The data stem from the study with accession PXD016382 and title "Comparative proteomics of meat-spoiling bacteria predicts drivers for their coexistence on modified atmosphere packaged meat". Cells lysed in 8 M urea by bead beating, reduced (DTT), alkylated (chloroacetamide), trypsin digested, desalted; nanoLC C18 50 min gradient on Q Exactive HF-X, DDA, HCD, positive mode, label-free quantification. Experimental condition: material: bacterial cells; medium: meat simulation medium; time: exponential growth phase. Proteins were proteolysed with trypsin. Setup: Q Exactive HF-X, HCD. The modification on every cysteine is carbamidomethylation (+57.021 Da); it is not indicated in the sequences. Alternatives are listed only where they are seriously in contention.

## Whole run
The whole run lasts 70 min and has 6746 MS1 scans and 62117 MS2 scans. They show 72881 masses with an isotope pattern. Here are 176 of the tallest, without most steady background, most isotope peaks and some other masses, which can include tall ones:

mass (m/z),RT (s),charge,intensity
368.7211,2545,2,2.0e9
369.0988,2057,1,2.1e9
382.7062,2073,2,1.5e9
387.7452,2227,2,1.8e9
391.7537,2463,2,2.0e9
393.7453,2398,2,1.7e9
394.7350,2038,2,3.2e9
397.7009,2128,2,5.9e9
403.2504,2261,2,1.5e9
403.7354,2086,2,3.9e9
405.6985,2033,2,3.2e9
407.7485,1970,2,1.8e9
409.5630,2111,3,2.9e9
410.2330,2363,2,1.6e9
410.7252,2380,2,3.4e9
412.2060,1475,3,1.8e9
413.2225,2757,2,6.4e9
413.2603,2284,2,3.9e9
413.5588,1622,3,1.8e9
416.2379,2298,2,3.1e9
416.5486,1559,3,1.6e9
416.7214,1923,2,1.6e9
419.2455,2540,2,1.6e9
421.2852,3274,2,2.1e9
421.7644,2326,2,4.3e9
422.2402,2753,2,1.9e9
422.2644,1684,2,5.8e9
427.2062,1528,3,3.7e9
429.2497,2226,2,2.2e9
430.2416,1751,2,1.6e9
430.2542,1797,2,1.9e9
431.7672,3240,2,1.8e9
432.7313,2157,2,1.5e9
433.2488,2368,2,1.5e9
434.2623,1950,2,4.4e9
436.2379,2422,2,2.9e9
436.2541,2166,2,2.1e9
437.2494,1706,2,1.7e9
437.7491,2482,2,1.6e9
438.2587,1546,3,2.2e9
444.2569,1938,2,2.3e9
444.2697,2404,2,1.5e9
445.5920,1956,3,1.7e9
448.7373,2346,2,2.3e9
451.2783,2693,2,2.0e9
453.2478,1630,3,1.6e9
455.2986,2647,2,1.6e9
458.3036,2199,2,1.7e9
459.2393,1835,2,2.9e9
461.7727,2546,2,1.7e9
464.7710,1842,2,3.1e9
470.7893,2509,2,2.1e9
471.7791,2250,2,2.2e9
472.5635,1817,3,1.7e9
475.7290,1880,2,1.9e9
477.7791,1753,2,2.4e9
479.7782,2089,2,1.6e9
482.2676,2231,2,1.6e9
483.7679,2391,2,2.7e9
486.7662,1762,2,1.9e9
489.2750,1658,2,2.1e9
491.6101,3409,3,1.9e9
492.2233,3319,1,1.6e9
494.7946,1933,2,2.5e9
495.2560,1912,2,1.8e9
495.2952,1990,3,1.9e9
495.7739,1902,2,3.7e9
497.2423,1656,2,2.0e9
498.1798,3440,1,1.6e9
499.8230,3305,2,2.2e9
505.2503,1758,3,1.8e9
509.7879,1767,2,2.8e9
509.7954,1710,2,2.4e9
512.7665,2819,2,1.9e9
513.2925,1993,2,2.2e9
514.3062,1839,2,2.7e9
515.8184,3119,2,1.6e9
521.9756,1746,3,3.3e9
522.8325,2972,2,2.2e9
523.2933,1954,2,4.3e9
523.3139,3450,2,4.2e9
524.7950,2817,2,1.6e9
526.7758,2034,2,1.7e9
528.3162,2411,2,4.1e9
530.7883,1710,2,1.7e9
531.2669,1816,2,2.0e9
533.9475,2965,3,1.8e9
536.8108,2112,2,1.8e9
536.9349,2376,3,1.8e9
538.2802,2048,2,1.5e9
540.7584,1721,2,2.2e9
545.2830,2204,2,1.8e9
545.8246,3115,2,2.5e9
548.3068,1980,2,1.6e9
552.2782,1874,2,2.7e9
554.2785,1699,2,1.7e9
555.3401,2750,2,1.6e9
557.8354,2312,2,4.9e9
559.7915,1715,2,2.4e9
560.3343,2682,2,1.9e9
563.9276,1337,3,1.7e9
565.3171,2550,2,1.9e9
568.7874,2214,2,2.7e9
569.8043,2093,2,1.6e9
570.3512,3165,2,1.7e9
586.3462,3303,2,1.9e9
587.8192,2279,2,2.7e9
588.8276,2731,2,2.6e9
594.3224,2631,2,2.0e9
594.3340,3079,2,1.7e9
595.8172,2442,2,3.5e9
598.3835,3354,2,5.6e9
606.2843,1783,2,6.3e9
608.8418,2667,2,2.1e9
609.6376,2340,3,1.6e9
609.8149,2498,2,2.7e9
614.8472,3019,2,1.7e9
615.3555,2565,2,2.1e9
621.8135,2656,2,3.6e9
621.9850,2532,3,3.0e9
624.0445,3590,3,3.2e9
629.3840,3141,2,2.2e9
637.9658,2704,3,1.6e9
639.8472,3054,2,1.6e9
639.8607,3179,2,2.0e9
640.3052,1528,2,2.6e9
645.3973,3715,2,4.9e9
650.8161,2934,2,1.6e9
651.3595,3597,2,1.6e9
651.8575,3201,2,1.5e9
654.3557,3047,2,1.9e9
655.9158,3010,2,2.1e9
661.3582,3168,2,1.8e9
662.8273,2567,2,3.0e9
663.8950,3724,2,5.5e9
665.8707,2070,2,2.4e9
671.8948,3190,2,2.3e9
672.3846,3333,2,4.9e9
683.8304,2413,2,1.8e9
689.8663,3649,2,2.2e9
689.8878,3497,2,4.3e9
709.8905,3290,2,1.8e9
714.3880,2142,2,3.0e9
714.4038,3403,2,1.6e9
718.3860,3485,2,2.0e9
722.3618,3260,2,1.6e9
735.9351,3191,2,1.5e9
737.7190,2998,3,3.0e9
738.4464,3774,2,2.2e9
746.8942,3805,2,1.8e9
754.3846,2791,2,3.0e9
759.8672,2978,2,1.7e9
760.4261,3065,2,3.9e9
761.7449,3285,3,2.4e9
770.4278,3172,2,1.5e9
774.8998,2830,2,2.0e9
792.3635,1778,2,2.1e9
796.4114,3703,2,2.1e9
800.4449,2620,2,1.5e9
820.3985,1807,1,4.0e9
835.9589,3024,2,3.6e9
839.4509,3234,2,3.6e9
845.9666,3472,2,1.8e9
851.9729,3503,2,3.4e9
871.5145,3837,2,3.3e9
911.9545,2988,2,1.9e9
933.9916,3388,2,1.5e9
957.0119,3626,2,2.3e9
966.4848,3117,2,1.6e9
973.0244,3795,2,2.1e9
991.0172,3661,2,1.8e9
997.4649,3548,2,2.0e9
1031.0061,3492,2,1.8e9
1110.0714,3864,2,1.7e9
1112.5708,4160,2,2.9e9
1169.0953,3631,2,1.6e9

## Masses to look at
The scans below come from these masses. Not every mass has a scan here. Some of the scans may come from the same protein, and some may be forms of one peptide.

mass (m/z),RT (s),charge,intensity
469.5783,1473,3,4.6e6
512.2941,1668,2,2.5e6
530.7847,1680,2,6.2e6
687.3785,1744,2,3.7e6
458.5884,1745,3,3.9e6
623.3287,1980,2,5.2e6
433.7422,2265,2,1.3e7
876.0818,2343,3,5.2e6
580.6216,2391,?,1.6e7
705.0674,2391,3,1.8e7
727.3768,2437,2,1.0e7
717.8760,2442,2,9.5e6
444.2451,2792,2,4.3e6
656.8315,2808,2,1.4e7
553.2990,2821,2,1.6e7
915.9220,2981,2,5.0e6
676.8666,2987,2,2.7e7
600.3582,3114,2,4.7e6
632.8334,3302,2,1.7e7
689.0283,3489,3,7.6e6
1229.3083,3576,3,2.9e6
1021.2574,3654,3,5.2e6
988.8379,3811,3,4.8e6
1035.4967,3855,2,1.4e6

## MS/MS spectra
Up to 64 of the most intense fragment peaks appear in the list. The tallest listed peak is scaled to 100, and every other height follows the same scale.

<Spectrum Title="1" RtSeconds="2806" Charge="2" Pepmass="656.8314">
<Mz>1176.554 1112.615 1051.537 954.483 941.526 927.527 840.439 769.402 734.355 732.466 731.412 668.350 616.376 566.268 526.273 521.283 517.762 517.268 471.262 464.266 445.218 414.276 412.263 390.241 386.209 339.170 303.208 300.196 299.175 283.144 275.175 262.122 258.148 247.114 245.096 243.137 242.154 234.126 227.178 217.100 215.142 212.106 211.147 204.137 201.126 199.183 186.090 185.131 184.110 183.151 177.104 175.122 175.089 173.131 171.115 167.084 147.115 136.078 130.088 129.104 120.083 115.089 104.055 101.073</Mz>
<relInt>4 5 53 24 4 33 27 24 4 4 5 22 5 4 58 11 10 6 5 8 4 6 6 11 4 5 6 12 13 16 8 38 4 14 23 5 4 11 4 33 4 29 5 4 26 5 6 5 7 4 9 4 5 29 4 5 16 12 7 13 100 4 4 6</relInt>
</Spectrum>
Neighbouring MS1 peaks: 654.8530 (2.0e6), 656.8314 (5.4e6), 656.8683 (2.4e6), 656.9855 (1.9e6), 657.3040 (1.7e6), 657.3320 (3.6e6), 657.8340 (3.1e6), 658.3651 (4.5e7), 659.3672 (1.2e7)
Shortlist:
- FNPNATFMSGVK [0.99]
Source protein: Penicillin-binding protein (CKN69_12160, A0A2R8A1Y5)
Fragment assignments:
- y(1), 147.115
- y(3), 303.208
- y(4), 390.241
- y(5), 521.283
- y(6), 668.350
- y(7), 769.402
- y(8), 840.439
- y(9), 954.483
- y(10), 1051.537
- y(10)^2, 526.273
- b(2), 262.122
- y(1)-18, 129.104
- y(1)-17, 130.088
- y(10)-18^2, 517.268
- y(10)-17^2, 517.762
- b(2)-17, 245.096
- a(2), 234.126
- int. NP-28, 184.110
- int. NA, 186.090
- int. NP, 212.106
- int. PNA, 283.144
- immonium M, 104.055
- immonium F, 120.083

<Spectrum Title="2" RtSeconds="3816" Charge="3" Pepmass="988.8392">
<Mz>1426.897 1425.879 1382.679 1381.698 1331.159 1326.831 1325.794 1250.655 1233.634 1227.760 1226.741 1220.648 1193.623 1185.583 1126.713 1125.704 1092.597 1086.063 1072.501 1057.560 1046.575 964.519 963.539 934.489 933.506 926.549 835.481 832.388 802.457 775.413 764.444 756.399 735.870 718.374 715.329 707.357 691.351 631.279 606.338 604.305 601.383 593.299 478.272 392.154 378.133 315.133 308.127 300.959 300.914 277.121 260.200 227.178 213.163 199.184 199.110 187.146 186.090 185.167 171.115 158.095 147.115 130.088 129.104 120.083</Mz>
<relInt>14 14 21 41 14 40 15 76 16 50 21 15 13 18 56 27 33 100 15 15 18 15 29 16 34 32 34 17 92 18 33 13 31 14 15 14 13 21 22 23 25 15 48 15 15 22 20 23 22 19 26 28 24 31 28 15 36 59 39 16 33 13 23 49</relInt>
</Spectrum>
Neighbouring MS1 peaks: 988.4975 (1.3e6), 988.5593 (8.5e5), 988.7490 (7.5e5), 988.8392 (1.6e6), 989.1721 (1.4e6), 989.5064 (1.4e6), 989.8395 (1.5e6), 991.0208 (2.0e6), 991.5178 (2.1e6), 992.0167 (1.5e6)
Shortlist:
- NAETGEIKNDILDGIMGTEQAYNNILK [0.99]
Source protein: Penicillin-binding protein (CKN69_12160, A0A2R8A1Y5)
Fragment assignments:
- y(1), 147.115
- y(2), 260.200
- y(3)^2, 187.146
- y(5), 601.383
- y(6), 764.444
- y(7), 835.481
- y(8), 963.539
- y(9), 1092.597
- y(10), 1193.623
- y(11), 1250.655
- y(12), 1381.698
- y(12)^2, 691.351
- b(2), 186.090
- b(3), 315.133
- b(7), 715.329
- b(10), 1072.501
- b(11), 1185.583
- b(11)^2, 593.299
- b(13)^2, 707.357
- b(14)^2, 735.870
- y(1)-18, 129.104
- y(1)-17, 130.088
- y(11)-17, 1233.634
- a(2), 158.095

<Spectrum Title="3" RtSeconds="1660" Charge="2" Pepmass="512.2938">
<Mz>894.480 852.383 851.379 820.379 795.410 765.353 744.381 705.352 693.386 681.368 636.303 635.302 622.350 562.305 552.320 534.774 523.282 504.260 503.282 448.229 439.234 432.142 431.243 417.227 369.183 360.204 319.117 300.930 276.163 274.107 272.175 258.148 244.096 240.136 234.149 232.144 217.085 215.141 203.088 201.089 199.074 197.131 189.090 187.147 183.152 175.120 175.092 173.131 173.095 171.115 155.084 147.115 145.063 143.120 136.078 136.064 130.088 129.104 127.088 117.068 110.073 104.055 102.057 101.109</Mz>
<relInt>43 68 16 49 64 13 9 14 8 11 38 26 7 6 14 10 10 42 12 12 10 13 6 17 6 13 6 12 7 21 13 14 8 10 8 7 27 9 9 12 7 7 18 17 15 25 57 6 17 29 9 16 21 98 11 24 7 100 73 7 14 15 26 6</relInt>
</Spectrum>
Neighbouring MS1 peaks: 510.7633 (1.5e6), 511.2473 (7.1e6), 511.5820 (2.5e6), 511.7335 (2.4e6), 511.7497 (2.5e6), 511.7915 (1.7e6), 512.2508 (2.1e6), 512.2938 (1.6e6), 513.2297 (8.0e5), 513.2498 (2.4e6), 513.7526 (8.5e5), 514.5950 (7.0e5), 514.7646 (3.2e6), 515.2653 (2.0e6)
Shortlist:
- KVNELYTR isolated at M+1 [0.90]
Source protein: Penicillin-binding protein (CKN69_12160, A0A2R8A1Y5)
Fragment assignments:
- y(1), 175.120
- y(3), 439.234
- y(4), 552.320
- y(5), 681.368
- y(6), 795.410
- y(7), 894.480
- a(1), 101.109
- parent-17^2, 503.282
- immonium E, 102.057
- immonium Y, 136.078

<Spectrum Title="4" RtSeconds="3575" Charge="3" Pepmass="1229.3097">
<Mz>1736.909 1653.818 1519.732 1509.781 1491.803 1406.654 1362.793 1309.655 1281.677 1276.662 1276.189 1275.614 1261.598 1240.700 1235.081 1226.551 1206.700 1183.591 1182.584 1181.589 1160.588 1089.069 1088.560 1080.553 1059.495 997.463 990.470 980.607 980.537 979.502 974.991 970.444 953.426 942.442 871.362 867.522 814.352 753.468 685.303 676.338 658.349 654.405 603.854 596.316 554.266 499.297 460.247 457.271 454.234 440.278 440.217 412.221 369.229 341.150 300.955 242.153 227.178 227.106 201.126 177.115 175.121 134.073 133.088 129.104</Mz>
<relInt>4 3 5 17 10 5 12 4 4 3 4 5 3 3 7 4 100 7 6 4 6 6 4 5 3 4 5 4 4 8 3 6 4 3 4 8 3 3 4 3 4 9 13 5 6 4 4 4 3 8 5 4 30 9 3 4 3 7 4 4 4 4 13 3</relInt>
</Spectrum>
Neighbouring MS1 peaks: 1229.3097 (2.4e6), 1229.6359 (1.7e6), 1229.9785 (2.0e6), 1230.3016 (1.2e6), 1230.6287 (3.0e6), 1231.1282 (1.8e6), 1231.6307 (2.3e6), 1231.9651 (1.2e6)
Shortlist:
- FKIDGDGFVTTQSLPENVNMEGVPEINVTLAPPR isolated at M+1 [0.85]
- another sequence or form [0.15]
Source protein: Penicillin-binding protein (CKN69_12160, A0A2R8A1Y5)
Fragment assignments:
- y(1), 175.121
- y(3), 369.229
- y(6), 654.405
- y(7), 753.468
- y(8), 867.522
- y(9), 980.607
- y(11), 1206.700
- y(11)^2, 603.854
- y(13), 1362.793
- y(16), 1736.909
- y(20)^2, 1088.560
- b(6), 676.338
- b(9), 979.502
- b(10), 1080.553
- b(11), 1181.589
- b(12), 1309.655
- b(14), 1509.781
- b(18)^2, 974.991
- int. VT, 201.126
- int. PE, 227.106
- int. PEN, 341.150
- int. PENV, 440.217
- int. LPEN, 454.234
- int. PENVN, 554.266
- int. PENVNM, 685.303
- y(20)^2+i, 1089.069
- b(11)+i, 1182.584
- b(11)+2i, 1183.591

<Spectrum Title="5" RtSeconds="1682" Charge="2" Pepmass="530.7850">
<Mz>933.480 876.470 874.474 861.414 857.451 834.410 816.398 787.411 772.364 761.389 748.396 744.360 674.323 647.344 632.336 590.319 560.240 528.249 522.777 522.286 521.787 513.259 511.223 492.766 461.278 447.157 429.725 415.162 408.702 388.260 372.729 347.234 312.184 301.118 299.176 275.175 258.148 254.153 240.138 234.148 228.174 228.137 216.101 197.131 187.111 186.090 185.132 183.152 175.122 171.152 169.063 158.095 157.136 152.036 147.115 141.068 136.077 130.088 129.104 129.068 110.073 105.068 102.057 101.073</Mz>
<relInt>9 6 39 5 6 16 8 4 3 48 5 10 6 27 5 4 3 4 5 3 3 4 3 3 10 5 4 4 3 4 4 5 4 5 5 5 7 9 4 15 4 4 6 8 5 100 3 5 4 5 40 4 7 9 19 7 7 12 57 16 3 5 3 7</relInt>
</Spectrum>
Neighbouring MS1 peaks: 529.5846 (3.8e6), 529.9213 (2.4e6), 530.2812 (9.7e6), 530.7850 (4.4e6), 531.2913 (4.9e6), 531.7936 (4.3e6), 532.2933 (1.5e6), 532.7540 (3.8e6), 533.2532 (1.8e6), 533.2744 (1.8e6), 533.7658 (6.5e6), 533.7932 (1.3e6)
Shortlist:
- GQINGENLSK isolated at M+1 [0.99]
Source protein: Penicillin-binding protein (CKN69_12160, A0A2R8A1Y5)
Fragment assignments:
- y(1), 147.115
- y(2), 234.148
- y(3), 347.234
- y(4), 461.278
- y(5), 590.319
- y(6), 647.344
- y(7), 761.389
- y(8), 874.474
- b(2), 186.090
- b(3), 299.176
- y(1)-18, 129.104
- y(1)-17, 130.088
- y(7)-17, 744.360
- y(8)-17, 857.451
- y(9)-18^2, 492.766
- b(2)-17, 169.063
- a(2), 158.095
- int. IN, 228.137
- int. NGE, 301.118
- int. NGEN, 415.162
- immonium Q, 101.073
- immonium E, 102.057

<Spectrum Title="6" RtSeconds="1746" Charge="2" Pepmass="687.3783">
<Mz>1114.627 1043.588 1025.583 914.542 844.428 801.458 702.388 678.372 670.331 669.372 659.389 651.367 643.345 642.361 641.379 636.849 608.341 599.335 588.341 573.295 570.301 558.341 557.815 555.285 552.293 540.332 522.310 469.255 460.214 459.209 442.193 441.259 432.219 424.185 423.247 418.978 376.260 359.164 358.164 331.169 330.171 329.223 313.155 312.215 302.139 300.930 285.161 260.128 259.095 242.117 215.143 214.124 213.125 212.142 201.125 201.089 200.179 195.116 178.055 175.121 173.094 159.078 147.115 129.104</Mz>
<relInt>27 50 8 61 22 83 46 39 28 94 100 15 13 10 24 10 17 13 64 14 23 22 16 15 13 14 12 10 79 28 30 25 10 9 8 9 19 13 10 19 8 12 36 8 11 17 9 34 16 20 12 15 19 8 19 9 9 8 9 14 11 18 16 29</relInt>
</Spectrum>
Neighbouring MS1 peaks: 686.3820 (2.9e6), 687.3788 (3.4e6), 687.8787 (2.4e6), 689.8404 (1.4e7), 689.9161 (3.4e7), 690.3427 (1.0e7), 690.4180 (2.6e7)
Shortlist:
- TGTAEIVNPDTKK [0.99]
Source protein: Penicillin-binding protein (CKN69_12160, A0A2R8A1Y5)
Fragment assignments:
- y(1), 147.115
- y(3), 376.260
- y(5), 588.341
- y(6), 702.388
- y(7), 801.458
- y(8), 914.542
- y(9), 1043.588
- y(10), 1114.627
- y(10)^2, 557.815
- y(11)^2, 608.341
- y(12)^2, 636.849
- b(2), 159.078
- b(3), 260.128
- b(4), 331.169
- b(5), 460.214
- b(6), 573.295
- y(1)-18, 129.104
- y(9)-18, 1025.583
- y(11)-18^2, 599.335
- b(3)-18, 242.117
- b(4)-18, 313.155
- b(6)-18, 555.285
- parent-18^2, 678.372
- int. TA, 173.094
- int. AE, 201.089
- int. VN, 214.124
- int. TAE, 302.139

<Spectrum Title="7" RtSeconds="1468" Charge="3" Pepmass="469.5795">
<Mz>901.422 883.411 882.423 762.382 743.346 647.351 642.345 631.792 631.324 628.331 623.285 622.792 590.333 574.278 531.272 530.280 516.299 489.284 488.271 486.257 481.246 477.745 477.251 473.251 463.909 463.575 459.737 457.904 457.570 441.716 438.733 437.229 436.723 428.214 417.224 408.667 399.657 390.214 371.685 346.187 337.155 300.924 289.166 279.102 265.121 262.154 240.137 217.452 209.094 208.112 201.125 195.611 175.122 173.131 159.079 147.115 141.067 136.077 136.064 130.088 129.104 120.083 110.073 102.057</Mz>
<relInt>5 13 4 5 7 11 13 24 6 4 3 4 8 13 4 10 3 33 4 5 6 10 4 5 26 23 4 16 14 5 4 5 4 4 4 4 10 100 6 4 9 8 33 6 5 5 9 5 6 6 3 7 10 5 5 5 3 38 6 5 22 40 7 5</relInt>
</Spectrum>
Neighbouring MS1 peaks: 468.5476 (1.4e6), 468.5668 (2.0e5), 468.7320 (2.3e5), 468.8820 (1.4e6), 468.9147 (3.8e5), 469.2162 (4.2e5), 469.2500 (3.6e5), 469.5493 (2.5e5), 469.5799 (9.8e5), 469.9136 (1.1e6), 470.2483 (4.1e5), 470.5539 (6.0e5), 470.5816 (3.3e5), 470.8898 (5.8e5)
Shortlist:
- QPQKYDGTVTGGR [0.99]
Source protein: Penicillin-binding protein (CKN69_12160, A0A2R8A1Y5)
Fragment assignments:
- y(1), 175.122
- y(3), 289.166
- y(4), 390.214
- y(4)^2, 195.611
- y(5), 489.284
- y(6), 590.333
- y(7), 647.351
- y(8), 762.382
- y(12)-17^2, 631.324
- b(2)-18, 208.112
- b(2)-17, 209.094
- b(3)-17, 337.155
- b(6)-17, 743.346
- b(6)-18^2, 371.685
- b(8)-17, 901.422
- parent-18^3, 463.575
- int. GT-18, 141.067
- int. GT, 159.079
- int. TV-28, 173.131
- int. TV, 201.125
- int. YD, 279.102
- immonium Y, 136.077
- parent-18^3+i, 463.909

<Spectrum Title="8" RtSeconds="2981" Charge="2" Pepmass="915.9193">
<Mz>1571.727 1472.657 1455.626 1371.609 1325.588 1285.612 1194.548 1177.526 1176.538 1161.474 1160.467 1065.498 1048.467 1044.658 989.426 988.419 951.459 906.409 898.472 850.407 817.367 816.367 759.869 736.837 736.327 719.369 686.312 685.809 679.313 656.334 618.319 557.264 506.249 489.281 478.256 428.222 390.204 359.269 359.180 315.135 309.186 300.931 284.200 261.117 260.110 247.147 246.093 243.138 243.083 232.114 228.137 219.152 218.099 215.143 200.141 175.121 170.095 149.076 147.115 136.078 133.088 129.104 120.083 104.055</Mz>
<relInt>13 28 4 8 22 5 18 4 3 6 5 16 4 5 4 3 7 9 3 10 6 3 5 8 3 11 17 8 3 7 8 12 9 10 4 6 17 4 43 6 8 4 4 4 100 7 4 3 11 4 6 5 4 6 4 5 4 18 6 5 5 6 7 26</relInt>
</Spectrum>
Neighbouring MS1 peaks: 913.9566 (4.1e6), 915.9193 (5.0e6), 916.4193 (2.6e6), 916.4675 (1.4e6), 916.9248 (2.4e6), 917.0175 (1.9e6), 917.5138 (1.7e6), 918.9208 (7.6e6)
Shortlist:
- MQVFMENTMTEVNEK [0.99]
Source protein: Penicillin-binding protein (CKN69_12160, A0A2R8A1Y5)
Fragment assignments:
- y(1), 147.115
- y(3), 390.204
- y(5), 618.319
- y(6), 719.369
- y(7), 850.407
- y(8), 951.459
- y(9), 1065.498
- y(10), 1194.548
- y(11), 1325.588
- y(12), 1472.657
- y(12)^2, 736.837
- y(13), 1571.727
- b(2), 260.110
- b(3), 359.180
- b(4), 506.249
- y(1)-18, 129.104
- y(9)-17, 1048.467
- y(10)-18, 1176.538
- y(10)-17, 1177.526
- y(12)-17, 1455.626
- b(2)-17, 243.083
- a(2), 232.114
- a(4), 478.256
- int. QV-28, 200.141
- int. VF-28, 219.152
- int. QV, 228.137
- int. VF, 247.147
- immonium M, 104.055
- immonium F, 120.083

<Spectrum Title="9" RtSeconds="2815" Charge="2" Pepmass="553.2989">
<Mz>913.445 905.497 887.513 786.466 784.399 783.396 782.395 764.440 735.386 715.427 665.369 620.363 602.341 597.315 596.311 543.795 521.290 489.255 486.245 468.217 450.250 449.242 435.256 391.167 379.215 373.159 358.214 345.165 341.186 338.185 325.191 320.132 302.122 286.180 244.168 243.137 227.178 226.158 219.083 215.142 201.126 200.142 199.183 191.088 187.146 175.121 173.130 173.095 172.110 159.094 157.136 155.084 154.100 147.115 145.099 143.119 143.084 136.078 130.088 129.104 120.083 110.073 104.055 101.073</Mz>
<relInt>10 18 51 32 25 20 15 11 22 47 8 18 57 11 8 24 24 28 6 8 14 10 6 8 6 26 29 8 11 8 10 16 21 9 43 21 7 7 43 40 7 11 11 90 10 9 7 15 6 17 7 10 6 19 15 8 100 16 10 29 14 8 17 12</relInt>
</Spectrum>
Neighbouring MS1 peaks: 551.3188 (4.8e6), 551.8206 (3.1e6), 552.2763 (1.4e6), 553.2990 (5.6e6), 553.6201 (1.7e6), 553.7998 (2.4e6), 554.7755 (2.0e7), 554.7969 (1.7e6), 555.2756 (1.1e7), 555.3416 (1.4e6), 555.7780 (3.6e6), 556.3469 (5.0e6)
Shortlist:
- SMTAILMNPK [0.99]
Source protein: Penicillin-binding protein (CKN69_12160, A0A2R8A1Y5)
Fragment assignments:
- y(1), 147.115
- y(2), 244.168
- y(3), 358.214
- y(4), 489.255
- y(5), 602.341
- y(6), 715.427
- y(7), 786.466
- y(8), 887.513
- b(2), 219.083
- b(3), 320.132
- b(4), 391.167
- y(1)-18, 129.104
- y(1)-17, 130.088
- y(2)-18, 226.158
- y(3)-17, 341.186
- y(8)-18^2, 435.256
- b(3)-18, 302.122
- b(4)-18, 373.159
- b(5)-18, 486.245
- a(2), 191.088
- int. TA-28, 145.099
- int. TA-18, 155.084
- int. TA, 173.095
- int. IL-28, 199.183
- int. IL, 227.178
- int. TAI, 286.180
- immonium M, 104.055

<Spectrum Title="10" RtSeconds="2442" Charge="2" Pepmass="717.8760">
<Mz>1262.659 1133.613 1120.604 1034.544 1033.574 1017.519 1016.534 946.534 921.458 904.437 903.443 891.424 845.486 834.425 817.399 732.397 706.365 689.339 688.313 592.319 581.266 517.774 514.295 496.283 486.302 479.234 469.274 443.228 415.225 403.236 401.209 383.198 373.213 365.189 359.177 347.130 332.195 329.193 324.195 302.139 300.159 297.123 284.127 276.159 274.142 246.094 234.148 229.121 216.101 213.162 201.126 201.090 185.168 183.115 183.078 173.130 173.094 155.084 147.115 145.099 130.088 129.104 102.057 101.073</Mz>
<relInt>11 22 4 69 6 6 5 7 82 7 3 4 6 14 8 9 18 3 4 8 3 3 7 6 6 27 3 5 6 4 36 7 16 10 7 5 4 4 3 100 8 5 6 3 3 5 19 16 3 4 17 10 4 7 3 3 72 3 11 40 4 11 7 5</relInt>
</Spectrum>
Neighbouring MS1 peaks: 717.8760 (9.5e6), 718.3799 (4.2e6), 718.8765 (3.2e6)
Shortlist:
- TAEVLSQNINMSK [0.99]
Source protein: Penicillin-binding protein (CKN69_12160, A0A2R8A1Y5)
Fragment assignments:
- y(1), 147.115
- y(2), 234.148
- y(3), 365.189
- y(4), 479.234
- y(5), 592.319
- y(6), 706.365
- y(7), 834.425
- y(8), 921.458
- y(9), 1034.544
- y(9)^2, 517.774
- y(10), 1133.613
- y(11), 1262.659
- b(2), 173.094
- b(3), 302.139
- b(4), 401.209
- b(5), 514.295
- y(1)-18, 129.104
- y(1)-17, 130.088
- y(6)-17, 689.339
- y(7)-17, 817.399
- y(8)-18, 903.443
- y(8)-17, 904.437
- y(9)-18, 1016.534
- y(9)-17, 1017.519
- b(2)-18, 155.084
- b(3)-18, 284.127
- b(4)-18, 383.198
- b(5)-18, 496.283
- a(2), 145.099
- a(3), 274.142
- a(4), 373.213
- a(5), 486.302
- int. LS-28, 173.130
- int. LS-18, 183.115
- int. VL-28, 185.168
- int. LS, 201.126
- int. VL, 213.162
- int. SQ, 216.101
- int. EV, 229.121
- int. NM, 246.094
- int. AEV, 300.159
- int. INM, 359.177
- int. LSQN, 443.228
- immonium Q, 101.073
- immonium E, 102.057
Probable co-eluting peptide: EANSSTLSELAGQK (2+, m/z 717.87): b(2) 201.090, y(3) 332.195, y(4) 403.236, y(7) 732.397, y(8) 845.486, y(9) 946.534, y(11) 1120.604

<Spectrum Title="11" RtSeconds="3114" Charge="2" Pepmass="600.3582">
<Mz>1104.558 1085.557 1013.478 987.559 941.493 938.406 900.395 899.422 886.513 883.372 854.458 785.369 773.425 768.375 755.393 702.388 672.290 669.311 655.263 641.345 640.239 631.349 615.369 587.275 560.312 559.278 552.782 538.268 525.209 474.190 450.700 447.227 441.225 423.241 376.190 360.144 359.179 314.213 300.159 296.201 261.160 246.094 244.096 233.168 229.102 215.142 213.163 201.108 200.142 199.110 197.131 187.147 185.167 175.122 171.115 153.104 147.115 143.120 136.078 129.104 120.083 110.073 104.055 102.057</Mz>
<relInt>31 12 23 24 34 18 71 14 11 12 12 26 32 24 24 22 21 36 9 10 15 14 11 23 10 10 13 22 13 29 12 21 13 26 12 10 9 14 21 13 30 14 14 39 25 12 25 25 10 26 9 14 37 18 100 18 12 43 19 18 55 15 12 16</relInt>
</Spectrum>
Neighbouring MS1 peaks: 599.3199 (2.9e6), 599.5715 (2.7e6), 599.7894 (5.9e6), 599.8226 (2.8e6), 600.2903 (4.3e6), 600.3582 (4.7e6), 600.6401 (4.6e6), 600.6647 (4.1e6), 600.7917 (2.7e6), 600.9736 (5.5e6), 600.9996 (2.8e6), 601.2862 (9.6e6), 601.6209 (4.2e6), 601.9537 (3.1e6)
Shortlist:
- VLTLAAALNEGK [0.90]
Source protein: Penicillin-binding protein (CKN69_12160, A0A2R8A1Y5)
Fragment assignments:
- y(1), 147.115
- y(4), 447.227
- y(5), 560.312
- y(6), 631.349
- y(7), 702.388
- y(8), 773.425
- y(9), 886.513
- y(10), 987.559
- b(2), 213.163
- b(3), 314.213
- y(1)-18, 129.104
- b(3)-18, 296.201
- a(2), 185.167
- immonium E, 102.057

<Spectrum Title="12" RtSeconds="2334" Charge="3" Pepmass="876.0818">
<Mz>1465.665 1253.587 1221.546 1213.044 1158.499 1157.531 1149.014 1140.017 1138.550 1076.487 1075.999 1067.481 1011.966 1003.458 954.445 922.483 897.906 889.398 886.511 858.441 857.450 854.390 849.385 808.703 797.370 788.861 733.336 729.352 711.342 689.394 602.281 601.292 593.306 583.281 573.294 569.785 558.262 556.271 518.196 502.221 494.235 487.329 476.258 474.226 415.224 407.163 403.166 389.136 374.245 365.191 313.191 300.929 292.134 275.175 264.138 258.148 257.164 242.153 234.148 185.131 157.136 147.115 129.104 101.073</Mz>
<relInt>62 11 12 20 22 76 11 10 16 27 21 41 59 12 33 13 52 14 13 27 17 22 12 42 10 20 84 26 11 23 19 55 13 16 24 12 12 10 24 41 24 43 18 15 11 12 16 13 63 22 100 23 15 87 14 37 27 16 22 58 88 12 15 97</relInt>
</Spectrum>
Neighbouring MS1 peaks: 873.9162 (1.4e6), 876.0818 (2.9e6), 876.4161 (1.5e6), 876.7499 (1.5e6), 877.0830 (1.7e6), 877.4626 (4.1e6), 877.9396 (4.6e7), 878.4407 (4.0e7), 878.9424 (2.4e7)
Shortlist:
- ALQYQDLSNQPDDSESNKVEMSK [0.99]
Source protein: Penicillin-binding protein (CKN69_12160, A0A2R8A1Y5)
Fragment assignments:
- y(1), 147.115
- y(2), 234.148
- y(3), 365.191
- y(4), 494.235
- y(5), 593.306
- y(8), 922.483
- y(10), 1138.550
- y(10)^2, 569.785
- y(11), 1253.587
- y(13), 1465.665
- y(13)^2, 733.336
- y(14)^2, 797.370
- y(15)^2, 854.390
- y(16)^2, 897.906
- y(17)^2, 954.445
- y(18)^2, 1011.966
- y(19)^2, 1075.999
- y(20)^2, 1157.531
- y(21)^2, 1221.546
- b(2), 185.131
- b(3), 313.191
- b(4), 476.258
- y(1)-18, 129.104
- y(14)-17^2, 788.861
- y(16)-17^2, 889.398
- y(18)-17^2, 1003.458
- y(19)-17^2, 1067.481
- y(20)-17^2, 1149.014
- y(21)-17^2, 1213.044
- a(2), 157.136
- int. LQ, 242.153
- int. QY-28, 264.138
- int. QY, 292.134
- int. YQD, 407.163
- immonium Q, 101.073

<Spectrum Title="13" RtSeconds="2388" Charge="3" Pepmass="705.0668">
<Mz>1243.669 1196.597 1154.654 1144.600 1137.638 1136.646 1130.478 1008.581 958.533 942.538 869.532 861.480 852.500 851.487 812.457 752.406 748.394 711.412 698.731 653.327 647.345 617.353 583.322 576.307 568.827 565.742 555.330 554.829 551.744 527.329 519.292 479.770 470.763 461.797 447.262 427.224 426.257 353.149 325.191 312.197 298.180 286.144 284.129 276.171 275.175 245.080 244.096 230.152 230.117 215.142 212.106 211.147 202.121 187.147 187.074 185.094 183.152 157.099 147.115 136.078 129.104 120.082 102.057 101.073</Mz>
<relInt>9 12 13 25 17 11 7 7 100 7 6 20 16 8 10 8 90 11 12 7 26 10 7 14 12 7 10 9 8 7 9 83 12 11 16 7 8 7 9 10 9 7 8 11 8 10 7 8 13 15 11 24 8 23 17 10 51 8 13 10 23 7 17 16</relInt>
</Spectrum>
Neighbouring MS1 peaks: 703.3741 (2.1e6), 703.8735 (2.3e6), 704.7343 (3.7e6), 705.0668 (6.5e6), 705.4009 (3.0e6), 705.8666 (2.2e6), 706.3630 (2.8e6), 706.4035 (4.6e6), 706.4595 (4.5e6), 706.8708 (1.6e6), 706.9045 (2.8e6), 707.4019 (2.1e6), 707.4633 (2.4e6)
Shortlist:
- QTITKPTVVGEPITAETAQK isolated at M+1 [0.99]
Source protein: Penicillin-binding protein (CKN69_12160, A0A2R8A1Y5)
Fragment assignments:
- y(1), 147.115
- y(2), 275.175
- y(4), 447.262
- y(5), 576.307
- y(6), 647.345
- y(7), 748.394
- y(8), 861.480
- y(9), 958.533
- y(9)^2, 479.770
- y(11), 1144.600
- y(12), 1243.669
- b(2), 230.117
- b(11), 1154.654
- y(1)-18, 129.104
- y(9)-18^2, 470.763
- b(2)-18, 212.106
- b(3)-18, 325.191
- b(4)-17, 427.224
- b(8)-17, 852.500
- b(8)-18^2, 426.257
- b(10)-17, 1008.581
- b(11)-18, 1136.646
- b(11)-17, 1137.638
- b(11)-18^2, 568.827
- b(12)-18^2, 617.353
- a(1), 101.073
- a(2), 202.121
- parent-18^3, 698.731
- int. VG, 157.099
- int. PI-28, 183.152
- int. GE, 187.074
- int. TI-28, 187.147
- int. PI, 211.147
- int. TI, 215.142
- int. TK, 230.152
- int. GEP, 284.129
- int. VGE, 286.144
- int. PTV, 298.180
- int. PIT, 312.197
- immonium E, 102.057

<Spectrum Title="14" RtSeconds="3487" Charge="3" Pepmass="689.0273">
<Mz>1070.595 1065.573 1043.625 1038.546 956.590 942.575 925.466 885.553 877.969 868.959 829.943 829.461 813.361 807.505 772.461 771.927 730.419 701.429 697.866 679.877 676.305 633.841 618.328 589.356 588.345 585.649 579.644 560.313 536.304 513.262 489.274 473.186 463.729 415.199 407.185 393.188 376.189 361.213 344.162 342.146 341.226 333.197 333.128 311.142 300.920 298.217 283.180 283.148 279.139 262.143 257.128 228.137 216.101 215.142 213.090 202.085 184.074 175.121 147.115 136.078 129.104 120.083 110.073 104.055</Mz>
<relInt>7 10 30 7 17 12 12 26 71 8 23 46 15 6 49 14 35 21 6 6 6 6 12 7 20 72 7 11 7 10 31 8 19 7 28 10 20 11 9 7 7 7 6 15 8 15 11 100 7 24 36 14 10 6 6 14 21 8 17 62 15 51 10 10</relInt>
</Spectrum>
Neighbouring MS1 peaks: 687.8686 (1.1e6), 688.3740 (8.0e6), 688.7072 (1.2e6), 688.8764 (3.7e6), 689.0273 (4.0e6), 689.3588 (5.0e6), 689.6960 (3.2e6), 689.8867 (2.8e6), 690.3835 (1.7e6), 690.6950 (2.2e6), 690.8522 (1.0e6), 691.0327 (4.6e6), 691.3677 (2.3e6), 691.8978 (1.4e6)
Shortlist:
- FYPN[+0.9840]GTFASHLVGLAQVDK [0.90]
Source protein: Penicillin-binding protein (CKN69_12160, A0A2R8A1Y5)
Fragment assignments:
- y(1), 147.115
- y(2), 262.143
- y(3), 361.213
- y(4), 489.274
- y(5), 560.313
- y(7), 730.419
- y(9), 942.575
- y(15)^2, 771.927
- y(17)^2, 877.969
- y(17)^3, 585.649
- b(2), 311.142
- y(1)-18, 129.104
- y(17)-18^2, 868.959
- a(2), 283.148
- int. PN[+0.9840], 213.090
- int. QV, 228.137
- immonium H, 110.073
- immonium F, 120.083
- immonium Y, 136.078

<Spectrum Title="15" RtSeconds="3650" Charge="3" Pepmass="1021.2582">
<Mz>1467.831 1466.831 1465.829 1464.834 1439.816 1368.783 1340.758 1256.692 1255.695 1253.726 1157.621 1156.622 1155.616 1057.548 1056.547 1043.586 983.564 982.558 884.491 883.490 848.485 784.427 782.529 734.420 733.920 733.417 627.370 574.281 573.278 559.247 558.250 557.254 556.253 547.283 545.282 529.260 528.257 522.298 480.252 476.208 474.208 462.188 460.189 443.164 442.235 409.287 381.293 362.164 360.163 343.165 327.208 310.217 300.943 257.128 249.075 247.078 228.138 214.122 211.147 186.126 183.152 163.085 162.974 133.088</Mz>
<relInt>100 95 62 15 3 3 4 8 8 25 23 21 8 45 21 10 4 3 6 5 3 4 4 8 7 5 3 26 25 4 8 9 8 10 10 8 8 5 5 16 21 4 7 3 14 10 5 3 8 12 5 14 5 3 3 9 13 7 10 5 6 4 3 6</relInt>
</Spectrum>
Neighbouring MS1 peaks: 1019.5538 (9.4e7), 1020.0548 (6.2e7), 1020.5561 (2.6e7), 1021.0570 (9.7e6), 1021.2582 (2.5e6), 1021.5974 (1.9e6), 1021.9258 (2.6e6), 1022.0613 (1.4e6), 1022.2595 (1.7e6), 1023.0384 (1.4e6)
Shortlist: no peptide assigned

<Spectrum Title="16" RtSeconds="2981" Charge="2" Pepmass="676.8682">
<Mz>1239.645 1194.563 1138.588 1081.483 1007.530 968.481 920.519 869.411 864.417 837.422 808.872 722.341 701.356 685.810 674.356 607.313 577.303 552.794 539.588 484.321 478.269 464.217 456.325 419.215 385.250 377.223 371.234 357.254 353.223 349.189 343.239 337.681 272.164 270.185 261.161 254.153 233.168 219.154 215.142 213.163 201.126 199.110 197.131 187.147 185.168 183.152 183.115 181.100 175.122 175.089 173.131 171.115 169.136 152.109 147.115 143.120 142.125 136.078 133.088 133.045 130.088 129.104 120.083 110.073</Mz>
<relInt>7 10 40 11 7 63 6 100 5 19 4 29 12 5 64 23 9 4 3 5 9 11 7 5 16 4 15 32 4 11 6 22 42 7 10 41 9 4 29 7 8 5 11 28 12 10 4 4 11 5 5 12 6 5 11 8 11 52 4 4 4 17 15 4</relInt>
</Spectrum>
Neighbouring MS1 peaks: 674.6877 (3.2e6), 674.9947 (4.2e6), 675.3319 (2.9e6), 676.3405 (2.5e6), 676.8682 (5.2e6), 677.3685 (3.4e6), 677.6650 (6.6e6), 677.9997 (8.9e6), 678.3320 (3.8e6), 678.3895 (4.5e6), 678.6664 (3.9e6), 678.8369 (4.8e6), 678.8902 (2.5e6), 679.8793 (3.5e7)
Shortlist:
- LTGLVFDETTTR [0.99]
Source protein: Penicillin-binding protein (CKN69_12160, A0A2R8A1Y5)
Fragment assignments:
- y(1), 175.122
- y(3), 377.223
- y(4), 478.269
- y(5), 607.313
- y(6), 722.341
- y(7), 869.411
- y(8), 968.481
- y(10), 1138.588
- y(11), 1239.645
- b(2), 215.142
- b(3), 272.164
- b(4), 385.250
- b(5), 484.321
- b(2)-18, 197.131
- b(3)-18, 254.153
- a(2), 187.147
- a(4), 357.254
- a(5), 456.325
- int. GL-28, 143.120
- int. GL, 171.115
- int. LV-28, 185.168
- int. LV, 213.163
- int. GLV, 270.185
- int. TGLV, 371.234
- immonium F, 120.083
Probable co-eluting peptide: KMNPMVYCGLYPIDSSR (3+, m/z 677.66): y(3) 349.189, y(4) 464.217, y(5) 577.303, y(6) 674.356, b(6) 701.356, y(7) 837.422, b(7) 864.417, y(9) 1007.530, b(9) 1081.483, b(10) 1194.563

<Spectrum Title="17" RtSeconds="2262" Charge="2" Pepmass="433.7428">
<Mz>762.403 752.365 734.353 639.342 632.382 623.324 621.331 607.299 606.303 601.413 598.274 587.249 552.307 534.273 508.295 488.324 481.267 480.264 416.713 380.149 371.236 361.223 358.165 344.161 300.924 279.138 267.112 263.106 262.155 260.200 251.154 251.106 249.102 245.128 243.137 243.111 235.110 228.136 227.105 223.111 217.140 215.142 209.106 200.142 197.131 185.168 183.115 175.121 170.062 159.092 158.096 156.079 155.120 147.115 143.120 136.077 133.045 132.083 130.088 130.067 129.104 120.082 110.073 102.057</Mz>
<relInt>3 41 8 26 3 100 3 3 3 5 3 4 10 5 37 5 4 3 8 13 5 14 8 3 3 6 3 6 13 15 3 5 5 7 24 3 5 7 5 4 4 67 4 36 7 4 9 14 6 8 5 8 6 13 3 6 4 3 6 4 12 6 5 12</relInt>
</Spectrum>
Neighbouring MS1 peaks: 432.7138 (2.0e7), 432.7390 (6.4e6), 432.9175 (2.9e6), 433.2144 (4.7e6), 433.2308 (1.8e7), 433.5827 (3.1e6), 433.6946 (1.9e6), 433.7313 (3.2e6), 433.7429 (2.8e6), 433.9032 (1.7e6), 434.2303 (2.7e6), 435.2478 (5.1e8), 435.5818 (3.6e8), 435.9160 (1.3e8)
Shortlist:
- NLSYEIK [0.70]
- another sequence or form [0.30]
Source protein: Penicillin-binding protein (CKN69_12160, A0A2R8A1Y5), if the peptide is right
Fragment assignments:
- y(1), 147.115
- y(2), 260.200
- y(4), 552.307
- y(5), 639.342
- b(2), 228.136
- y(1)-18, 129.104
- y(1)-17, 130.088
- y(3)-18, 371.236
- y(5)-18, 621.331
- a(2), 200.142
- immonium E, 102.057
- immonium Y, 136.077

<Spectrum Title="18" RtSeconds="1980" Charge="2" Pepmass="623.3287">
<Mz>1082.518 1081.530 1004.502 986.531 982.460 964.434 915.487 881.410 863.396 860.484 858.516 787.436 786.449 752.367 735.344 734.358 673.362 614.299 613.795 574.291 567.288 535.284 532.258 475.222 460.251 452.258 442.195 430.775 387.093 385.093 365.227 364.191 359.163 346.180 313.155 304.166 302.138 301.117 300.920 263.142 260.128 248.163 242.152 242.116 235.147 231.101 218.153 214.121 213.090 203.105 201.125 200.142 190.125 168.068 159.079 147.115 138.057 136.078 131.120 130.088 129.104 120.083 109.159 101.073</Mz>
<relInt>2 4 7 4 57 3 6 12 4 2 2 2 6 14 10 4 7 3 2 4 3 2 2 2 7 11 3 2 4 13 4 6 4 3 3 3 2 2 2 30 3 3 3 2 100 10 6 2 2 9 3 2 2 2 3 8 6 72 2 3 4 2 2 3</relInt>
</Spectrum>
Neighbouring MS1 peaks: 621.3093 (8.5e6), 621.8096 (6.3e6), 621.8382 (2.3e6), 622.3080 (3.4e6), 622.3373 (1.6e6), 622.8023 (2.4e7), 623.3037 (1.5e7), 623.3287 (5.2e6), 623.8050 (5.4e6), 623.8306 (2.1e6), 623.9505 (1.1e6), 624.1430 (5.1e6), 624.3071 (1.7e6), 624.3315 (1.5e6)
Relative to scan 6, the neutral mass is about 128.10 Da lighter. The peaks in common include that scan's b(2), b(3) and y(1). Moved by the same mass: scan 6's y(3) to 248.163 (y(2) here), y(5) to 460.251 (y(4) here), y(6) to 574.291 (y(5) here), y(7) to 673.362 (y(6) here), y(8) to 786.449 (y(7) here).
Shortlist:
- TGTAEIVNPDTK [0.90]
Source protein: Penicillin-binding protein (CKN69_12160, A0A2R8A1Y5)
Fragment assignments:
- y(1), 147.115
- y(2), 248.163
- y(4), 460.251
- y(5), 574.291
- y(6), 673.362
- y(7), 786.449
- y(8), 915.487
- y(9), 986.531
- b(2), 159.079
- b(3), 260.128
- y(1)-18, 129.104
- y(1)-17, 130.088
- y(10)-18^2, 535.284
- b(3)-18, 242.116
- b(4)-18, 313.155
- b(5)-18, 442.195
- b(11)-18, 1081.530
- b(11)-17, 1082.518

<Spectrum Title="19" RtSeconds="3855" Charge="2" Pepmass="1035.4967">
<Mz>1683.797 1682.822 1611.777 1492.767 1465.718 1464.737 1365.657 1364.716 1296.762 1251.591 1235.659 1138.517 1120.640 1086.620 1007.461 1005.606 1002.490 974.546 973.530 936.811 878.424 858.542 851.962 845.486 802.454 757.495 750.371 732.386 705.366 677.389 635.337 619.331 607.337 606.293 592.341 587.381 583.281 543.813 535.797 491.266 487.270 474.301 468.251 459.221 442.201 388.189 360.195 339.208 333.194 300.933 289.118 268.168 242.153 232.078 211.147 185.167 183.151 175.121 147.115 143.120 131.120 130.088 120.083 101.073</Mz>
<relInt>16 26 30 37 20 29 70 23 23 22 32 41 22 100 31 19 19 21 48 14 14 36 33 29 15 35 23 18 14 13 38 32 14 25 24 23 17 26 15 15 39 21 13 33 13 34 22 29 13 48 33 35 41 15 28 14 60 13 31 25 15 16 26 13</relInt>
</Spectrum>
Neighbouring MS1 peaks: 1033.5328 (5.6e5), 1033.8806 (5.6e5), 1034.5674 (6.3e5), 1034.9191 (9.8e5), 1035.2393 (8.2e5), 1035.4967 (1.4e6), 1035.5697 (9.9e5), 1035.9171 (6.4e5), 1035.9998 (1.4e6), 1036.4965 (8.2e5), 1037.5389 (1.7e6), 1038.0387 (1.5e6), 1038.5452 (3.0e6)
Shortlist:
- SSNVAFVNLMEQMGAGTWK [0.90]
Source protein: Penicillin-binding protein (CKN69_12160, A0A2R8A1Y5)
Fragment assignments:
- y(1), 147.115
- y(2), 333.194
- y(4), 491.266
- y(6), 619.331
- y(7), 750.371
- y(8), 878.424
- y(9), 1007.461
- y(10), 1138.517
- y(11), 1251.591
- y(12), 1365.657
- y(13), 1464.737
- y(14), 1611.777
- y(15), 1682.822
- b(3), 289.118
- b(4), 388.189
- b(5), 459.221
- b(6), 606.293
- b(7), 705.366
- y(1)-17, 130.088
- b(5)-17, 442.201
- immonium Q, 101.073
- immonium F, 120.083

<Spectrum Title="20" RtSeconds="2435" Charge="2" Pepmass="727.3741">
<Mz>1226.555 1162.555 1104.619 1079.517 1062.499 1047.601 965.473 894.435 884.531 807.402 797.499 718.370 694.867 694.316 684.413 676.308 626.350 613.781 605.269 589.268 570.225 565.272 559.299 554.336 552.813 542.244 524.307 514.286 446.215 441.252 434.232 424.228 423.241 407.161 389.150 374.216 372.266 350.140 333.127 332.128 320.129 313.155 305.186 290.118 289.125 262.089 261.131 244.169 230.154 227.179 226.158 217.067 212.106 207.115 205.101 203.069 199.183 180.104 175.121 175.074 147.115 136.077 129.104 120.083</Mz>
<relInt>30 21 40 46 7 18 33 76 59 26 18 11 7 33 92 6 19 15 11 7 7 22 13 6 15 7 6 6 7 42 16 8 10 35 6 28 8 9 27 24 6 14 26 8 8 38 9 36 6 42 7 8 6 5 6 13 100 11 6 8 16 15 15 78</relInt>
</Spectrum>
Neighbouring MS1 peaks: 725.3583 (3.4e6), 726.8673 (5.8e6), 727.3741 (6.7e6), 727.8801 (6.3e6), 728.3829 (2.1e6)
Shortlist:
- DSFGYSLPNTKPK [0.90]
Source protein: Penicillin-binding protein (CKN69_12160, A0A2R8A1Y5)
Fragment assignments:
- y(1), 147.115
- y(2), 244.169
- y(3), 372.266
- y(6), 684.413
- y(7), 797.499
- y(8), 884.531
- y(9), 1047.601
- y(9)^2, 524.307
- y(10), 1104.619
- y(10)^2, 552.813
- y(11)^2, 626.350
- b(2), 203.069
- b(3), 350.140
- b(4), 407.161
- b(5), 570.225
- y(1)-18, 129.104
- y(2)-18, 226.158
- b(3)-18, 332.128
- b(4)-18, 389.150
- a(2), 175.074
- parent-18^2, 718.370
- int. PNT, 313.155
- int. PNTK, 441.252
- immonium F, 120.083
- immonium Y, 136.077

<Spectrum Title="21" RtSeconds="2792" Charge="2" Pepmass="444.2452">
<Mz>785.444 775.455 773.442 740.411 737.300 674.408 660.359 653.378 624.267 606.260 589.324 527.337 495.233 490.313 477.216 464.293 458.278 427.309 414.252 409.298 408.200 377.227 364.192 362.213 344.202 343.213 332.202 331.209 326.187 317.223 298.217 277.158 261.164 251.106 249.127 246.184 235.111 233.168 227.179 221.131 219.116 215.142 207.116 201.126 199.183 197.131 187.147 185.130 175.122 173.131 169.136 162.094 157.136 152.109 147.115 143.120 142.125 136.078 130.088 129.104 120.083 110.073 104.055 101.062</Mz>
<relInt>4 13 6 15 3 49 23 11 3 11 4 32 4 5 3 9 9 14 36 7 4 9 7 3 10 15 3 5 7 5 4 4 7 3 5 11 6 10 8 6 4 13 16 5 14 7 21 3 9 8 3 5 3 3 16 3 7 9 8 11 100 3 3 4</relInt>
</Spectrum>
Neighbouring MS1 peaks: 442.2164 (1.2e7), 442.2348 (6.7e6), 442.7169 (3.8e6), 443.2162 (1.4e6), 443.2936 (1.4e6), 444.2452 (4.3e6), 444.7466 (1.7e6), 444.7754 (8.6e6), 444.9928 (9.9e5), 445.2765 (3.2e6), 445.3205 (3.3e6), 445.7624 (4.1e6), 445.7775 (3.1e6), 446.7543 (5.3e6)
Shortlist:
- FSYIMVK [0.99]
Source protein: Penicillin-binding protein (CKN69_12160, A0A2R8A1Y5)
Fragment assignments:
- y(1), 147.115
- y(2), 246.184
- y(3), 377.227
- y(4), 490.313
- y(5), 653.378
- y(6), 740.411
- b(2), 235.111
- y(1)-18, 129.104
- y(1)-17, 130.088
- a(2), 207.116
- int. SYI, 364.192
- int. YIM, 408.200
- int. SYIM, 495.233
- immonium M, 104.055
- immonium F, 120.083
- immonium Y, 136.078
Probable co-eluting peptide: LTFLAPAR (2+, m/z 444.78): y(1) 175.122, b(2) 215.142, y(3) 343.213, b(3) 362.213, y(4) 414.252, y(5) 527.337, y(6) 674.408, y(7) 775.455

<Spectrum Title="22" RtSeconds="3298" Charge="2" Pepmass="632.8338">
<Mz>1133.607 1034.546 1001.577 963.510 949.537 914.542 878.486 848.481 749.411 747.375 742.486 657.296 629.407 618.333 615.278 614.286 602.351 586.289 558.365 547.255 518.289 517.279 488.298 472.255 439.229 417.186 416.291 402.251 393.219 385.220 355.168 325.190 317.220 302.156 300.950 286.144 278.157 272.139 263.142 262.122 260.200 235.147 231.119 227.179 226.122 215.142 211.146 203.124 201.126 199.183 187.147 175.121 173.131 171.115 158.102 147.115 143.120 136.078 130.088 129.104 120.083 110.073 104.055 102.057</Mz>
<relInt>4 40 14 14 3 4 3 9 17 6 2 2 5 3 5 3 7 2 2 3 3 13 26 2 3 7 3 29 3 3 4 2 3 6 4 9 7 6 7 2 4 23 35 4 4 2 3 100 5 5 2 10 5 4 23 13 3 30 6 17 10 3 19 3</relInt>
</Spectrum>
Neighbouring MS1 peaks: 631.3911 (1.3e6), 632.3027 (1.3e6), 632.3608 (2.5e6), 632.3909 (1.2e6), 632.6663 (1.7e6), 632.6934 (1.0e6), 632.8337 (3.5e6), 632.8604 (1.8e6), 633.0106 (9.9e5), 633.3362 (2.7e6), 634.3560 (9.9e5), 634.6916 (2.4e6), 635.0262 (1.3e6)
Shortlist:
- MVADVFNPIMK [0.99]
Source protein: Penicillin-binding protein (CKN69_12160, A0A2R8A1Y5)
Fragment assignments:
- y(1), 147.115
- y(2), 278.157
- y(4), 488.298
- y(6), 749.411
- y(7), 848.481
- y(8), 963.510
- y(9), 1034.546
- y(10), 1133.607
- b(2), 231.119
- b(3), 302.156
- b(4), 417.186
- y(1)-18, 129.104
- y(1)-17, 130.088
- a(2), 203.124
- int. VA-28, 143.120
- int. VA, 171.115
- int. PI, 211.146
- int. FN, 262.122
- int. VAD, 286.144
- int. NPI, 325.190
- immonium M, 104.055
- immonium F, 120.083

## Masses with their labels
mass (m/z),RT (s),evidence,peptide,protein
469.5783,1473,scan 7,QPQKYDGTVTGGR,Penicillin-binding protein (A0A2R8A1Y5)
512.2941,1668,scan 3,KVNELYTR isolated at M+1,Penicillin-binding protein (A0A2R8A1Y5)
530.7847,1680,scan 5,GQINGENLSK isolated at M+1,Penicillin-binding protein (A0A2R8A1Y5)
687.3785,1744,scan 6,TGTAEIVNPDTKK,Penicillin-binding protein (A0A2R8A1Y5)
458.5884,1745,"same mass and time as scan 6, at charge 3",TGTAEIVNPDTKK,Penicillin-binding protein (A0A2R8A1Y5)
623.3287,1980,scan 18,TGTAEIVNPDTK,Penicillin-binding protein (A0A2R8A1Y5)
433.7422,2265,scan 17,NLSYEIK (uncertain),"Penicillin-binding protein (A0A2R8A1Y5), if the peptide is right"
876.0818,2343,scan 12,ALQYQDLSNQPDDSESNKVEMSK,Penicillin-binding protein (A0A2R8A1Y5)
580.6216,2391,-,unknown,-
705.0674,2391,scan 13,QTITKPTVVGEPITAETAQK isolated at M+1,Penicillin-binding protein (A0A2R8A1Y5)
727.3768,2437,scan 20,DSFGYSLPNTKPK,Penicillin-binding protein (A0A2R8A1Y5)
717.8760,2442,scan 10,TAEVLSQNINMSK,Penicillin-binding protein (A0A2R8A1Y5)
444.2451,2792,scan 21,FSYIMVK,Penicillin-binding protein (A0A2R8A1Y5)
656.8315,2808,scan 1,FNPNATFMSGVK,Penicillin-binding protein (A0A2R8A1Y5)
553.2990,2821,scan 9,SMTAILMNPK,Penicillin-binding protein (A0A2R8A1Y5)
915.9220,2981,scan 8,MQVFMENTMTEVNEK,Penicillin-binding protein (A0A2R8A1Y5)
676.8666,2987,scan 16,LTGLVFDETTTR,Penicillin-binding protein (A0A2R8A1Y5)
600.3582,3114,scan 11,VLTLAAALNEGK,Penicillin-binding protein (A0A2R8A1Y5)
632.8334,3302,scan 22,MVADVFNPIMK,Penicillin-binding protein (A0A2R8A1Y5)
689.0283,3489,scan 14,FYPN[+0.9840]GTFASHLVGLAQVDK,Penicillin-binding protein (A0A2R8A1Y5)
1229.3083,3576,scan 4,FKIDGDGFVTTQSLPENVNMEGVPEINVTLAPPR isolated at M+1,Penicillin-binding protein (A0A2R8A1Y5)
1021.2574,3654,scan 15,unknown,-
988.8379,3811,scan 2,NAETGEIKNDILDGIMGTEQAYNNILK,Penicillin-binding protein (A0A2R8A1Y5)
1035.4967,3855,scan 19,SSNVAFVNLMEQMGAGTWK,Penicillin-binding protein (A0A2R8A1Y5)

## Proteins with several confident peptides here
- Scans 1, 2, 3, 4, 5, 6, 7, 8, 9, 10, 11, 12, 13, 14, 16, 18, 19, 20, 21 and 22: 20 peptides of Penicillin-binding protein (CKN69_12160, A0A2R8A1Y5). These scans cover residues 33-57, 109-121, 158-215, 226-238, 256-270, 275-284, 325-348, 375-393, 471-490, 520-532, 563-586, 588-610 and 688-721 of its 721 residues. Scan 17 may belong here too.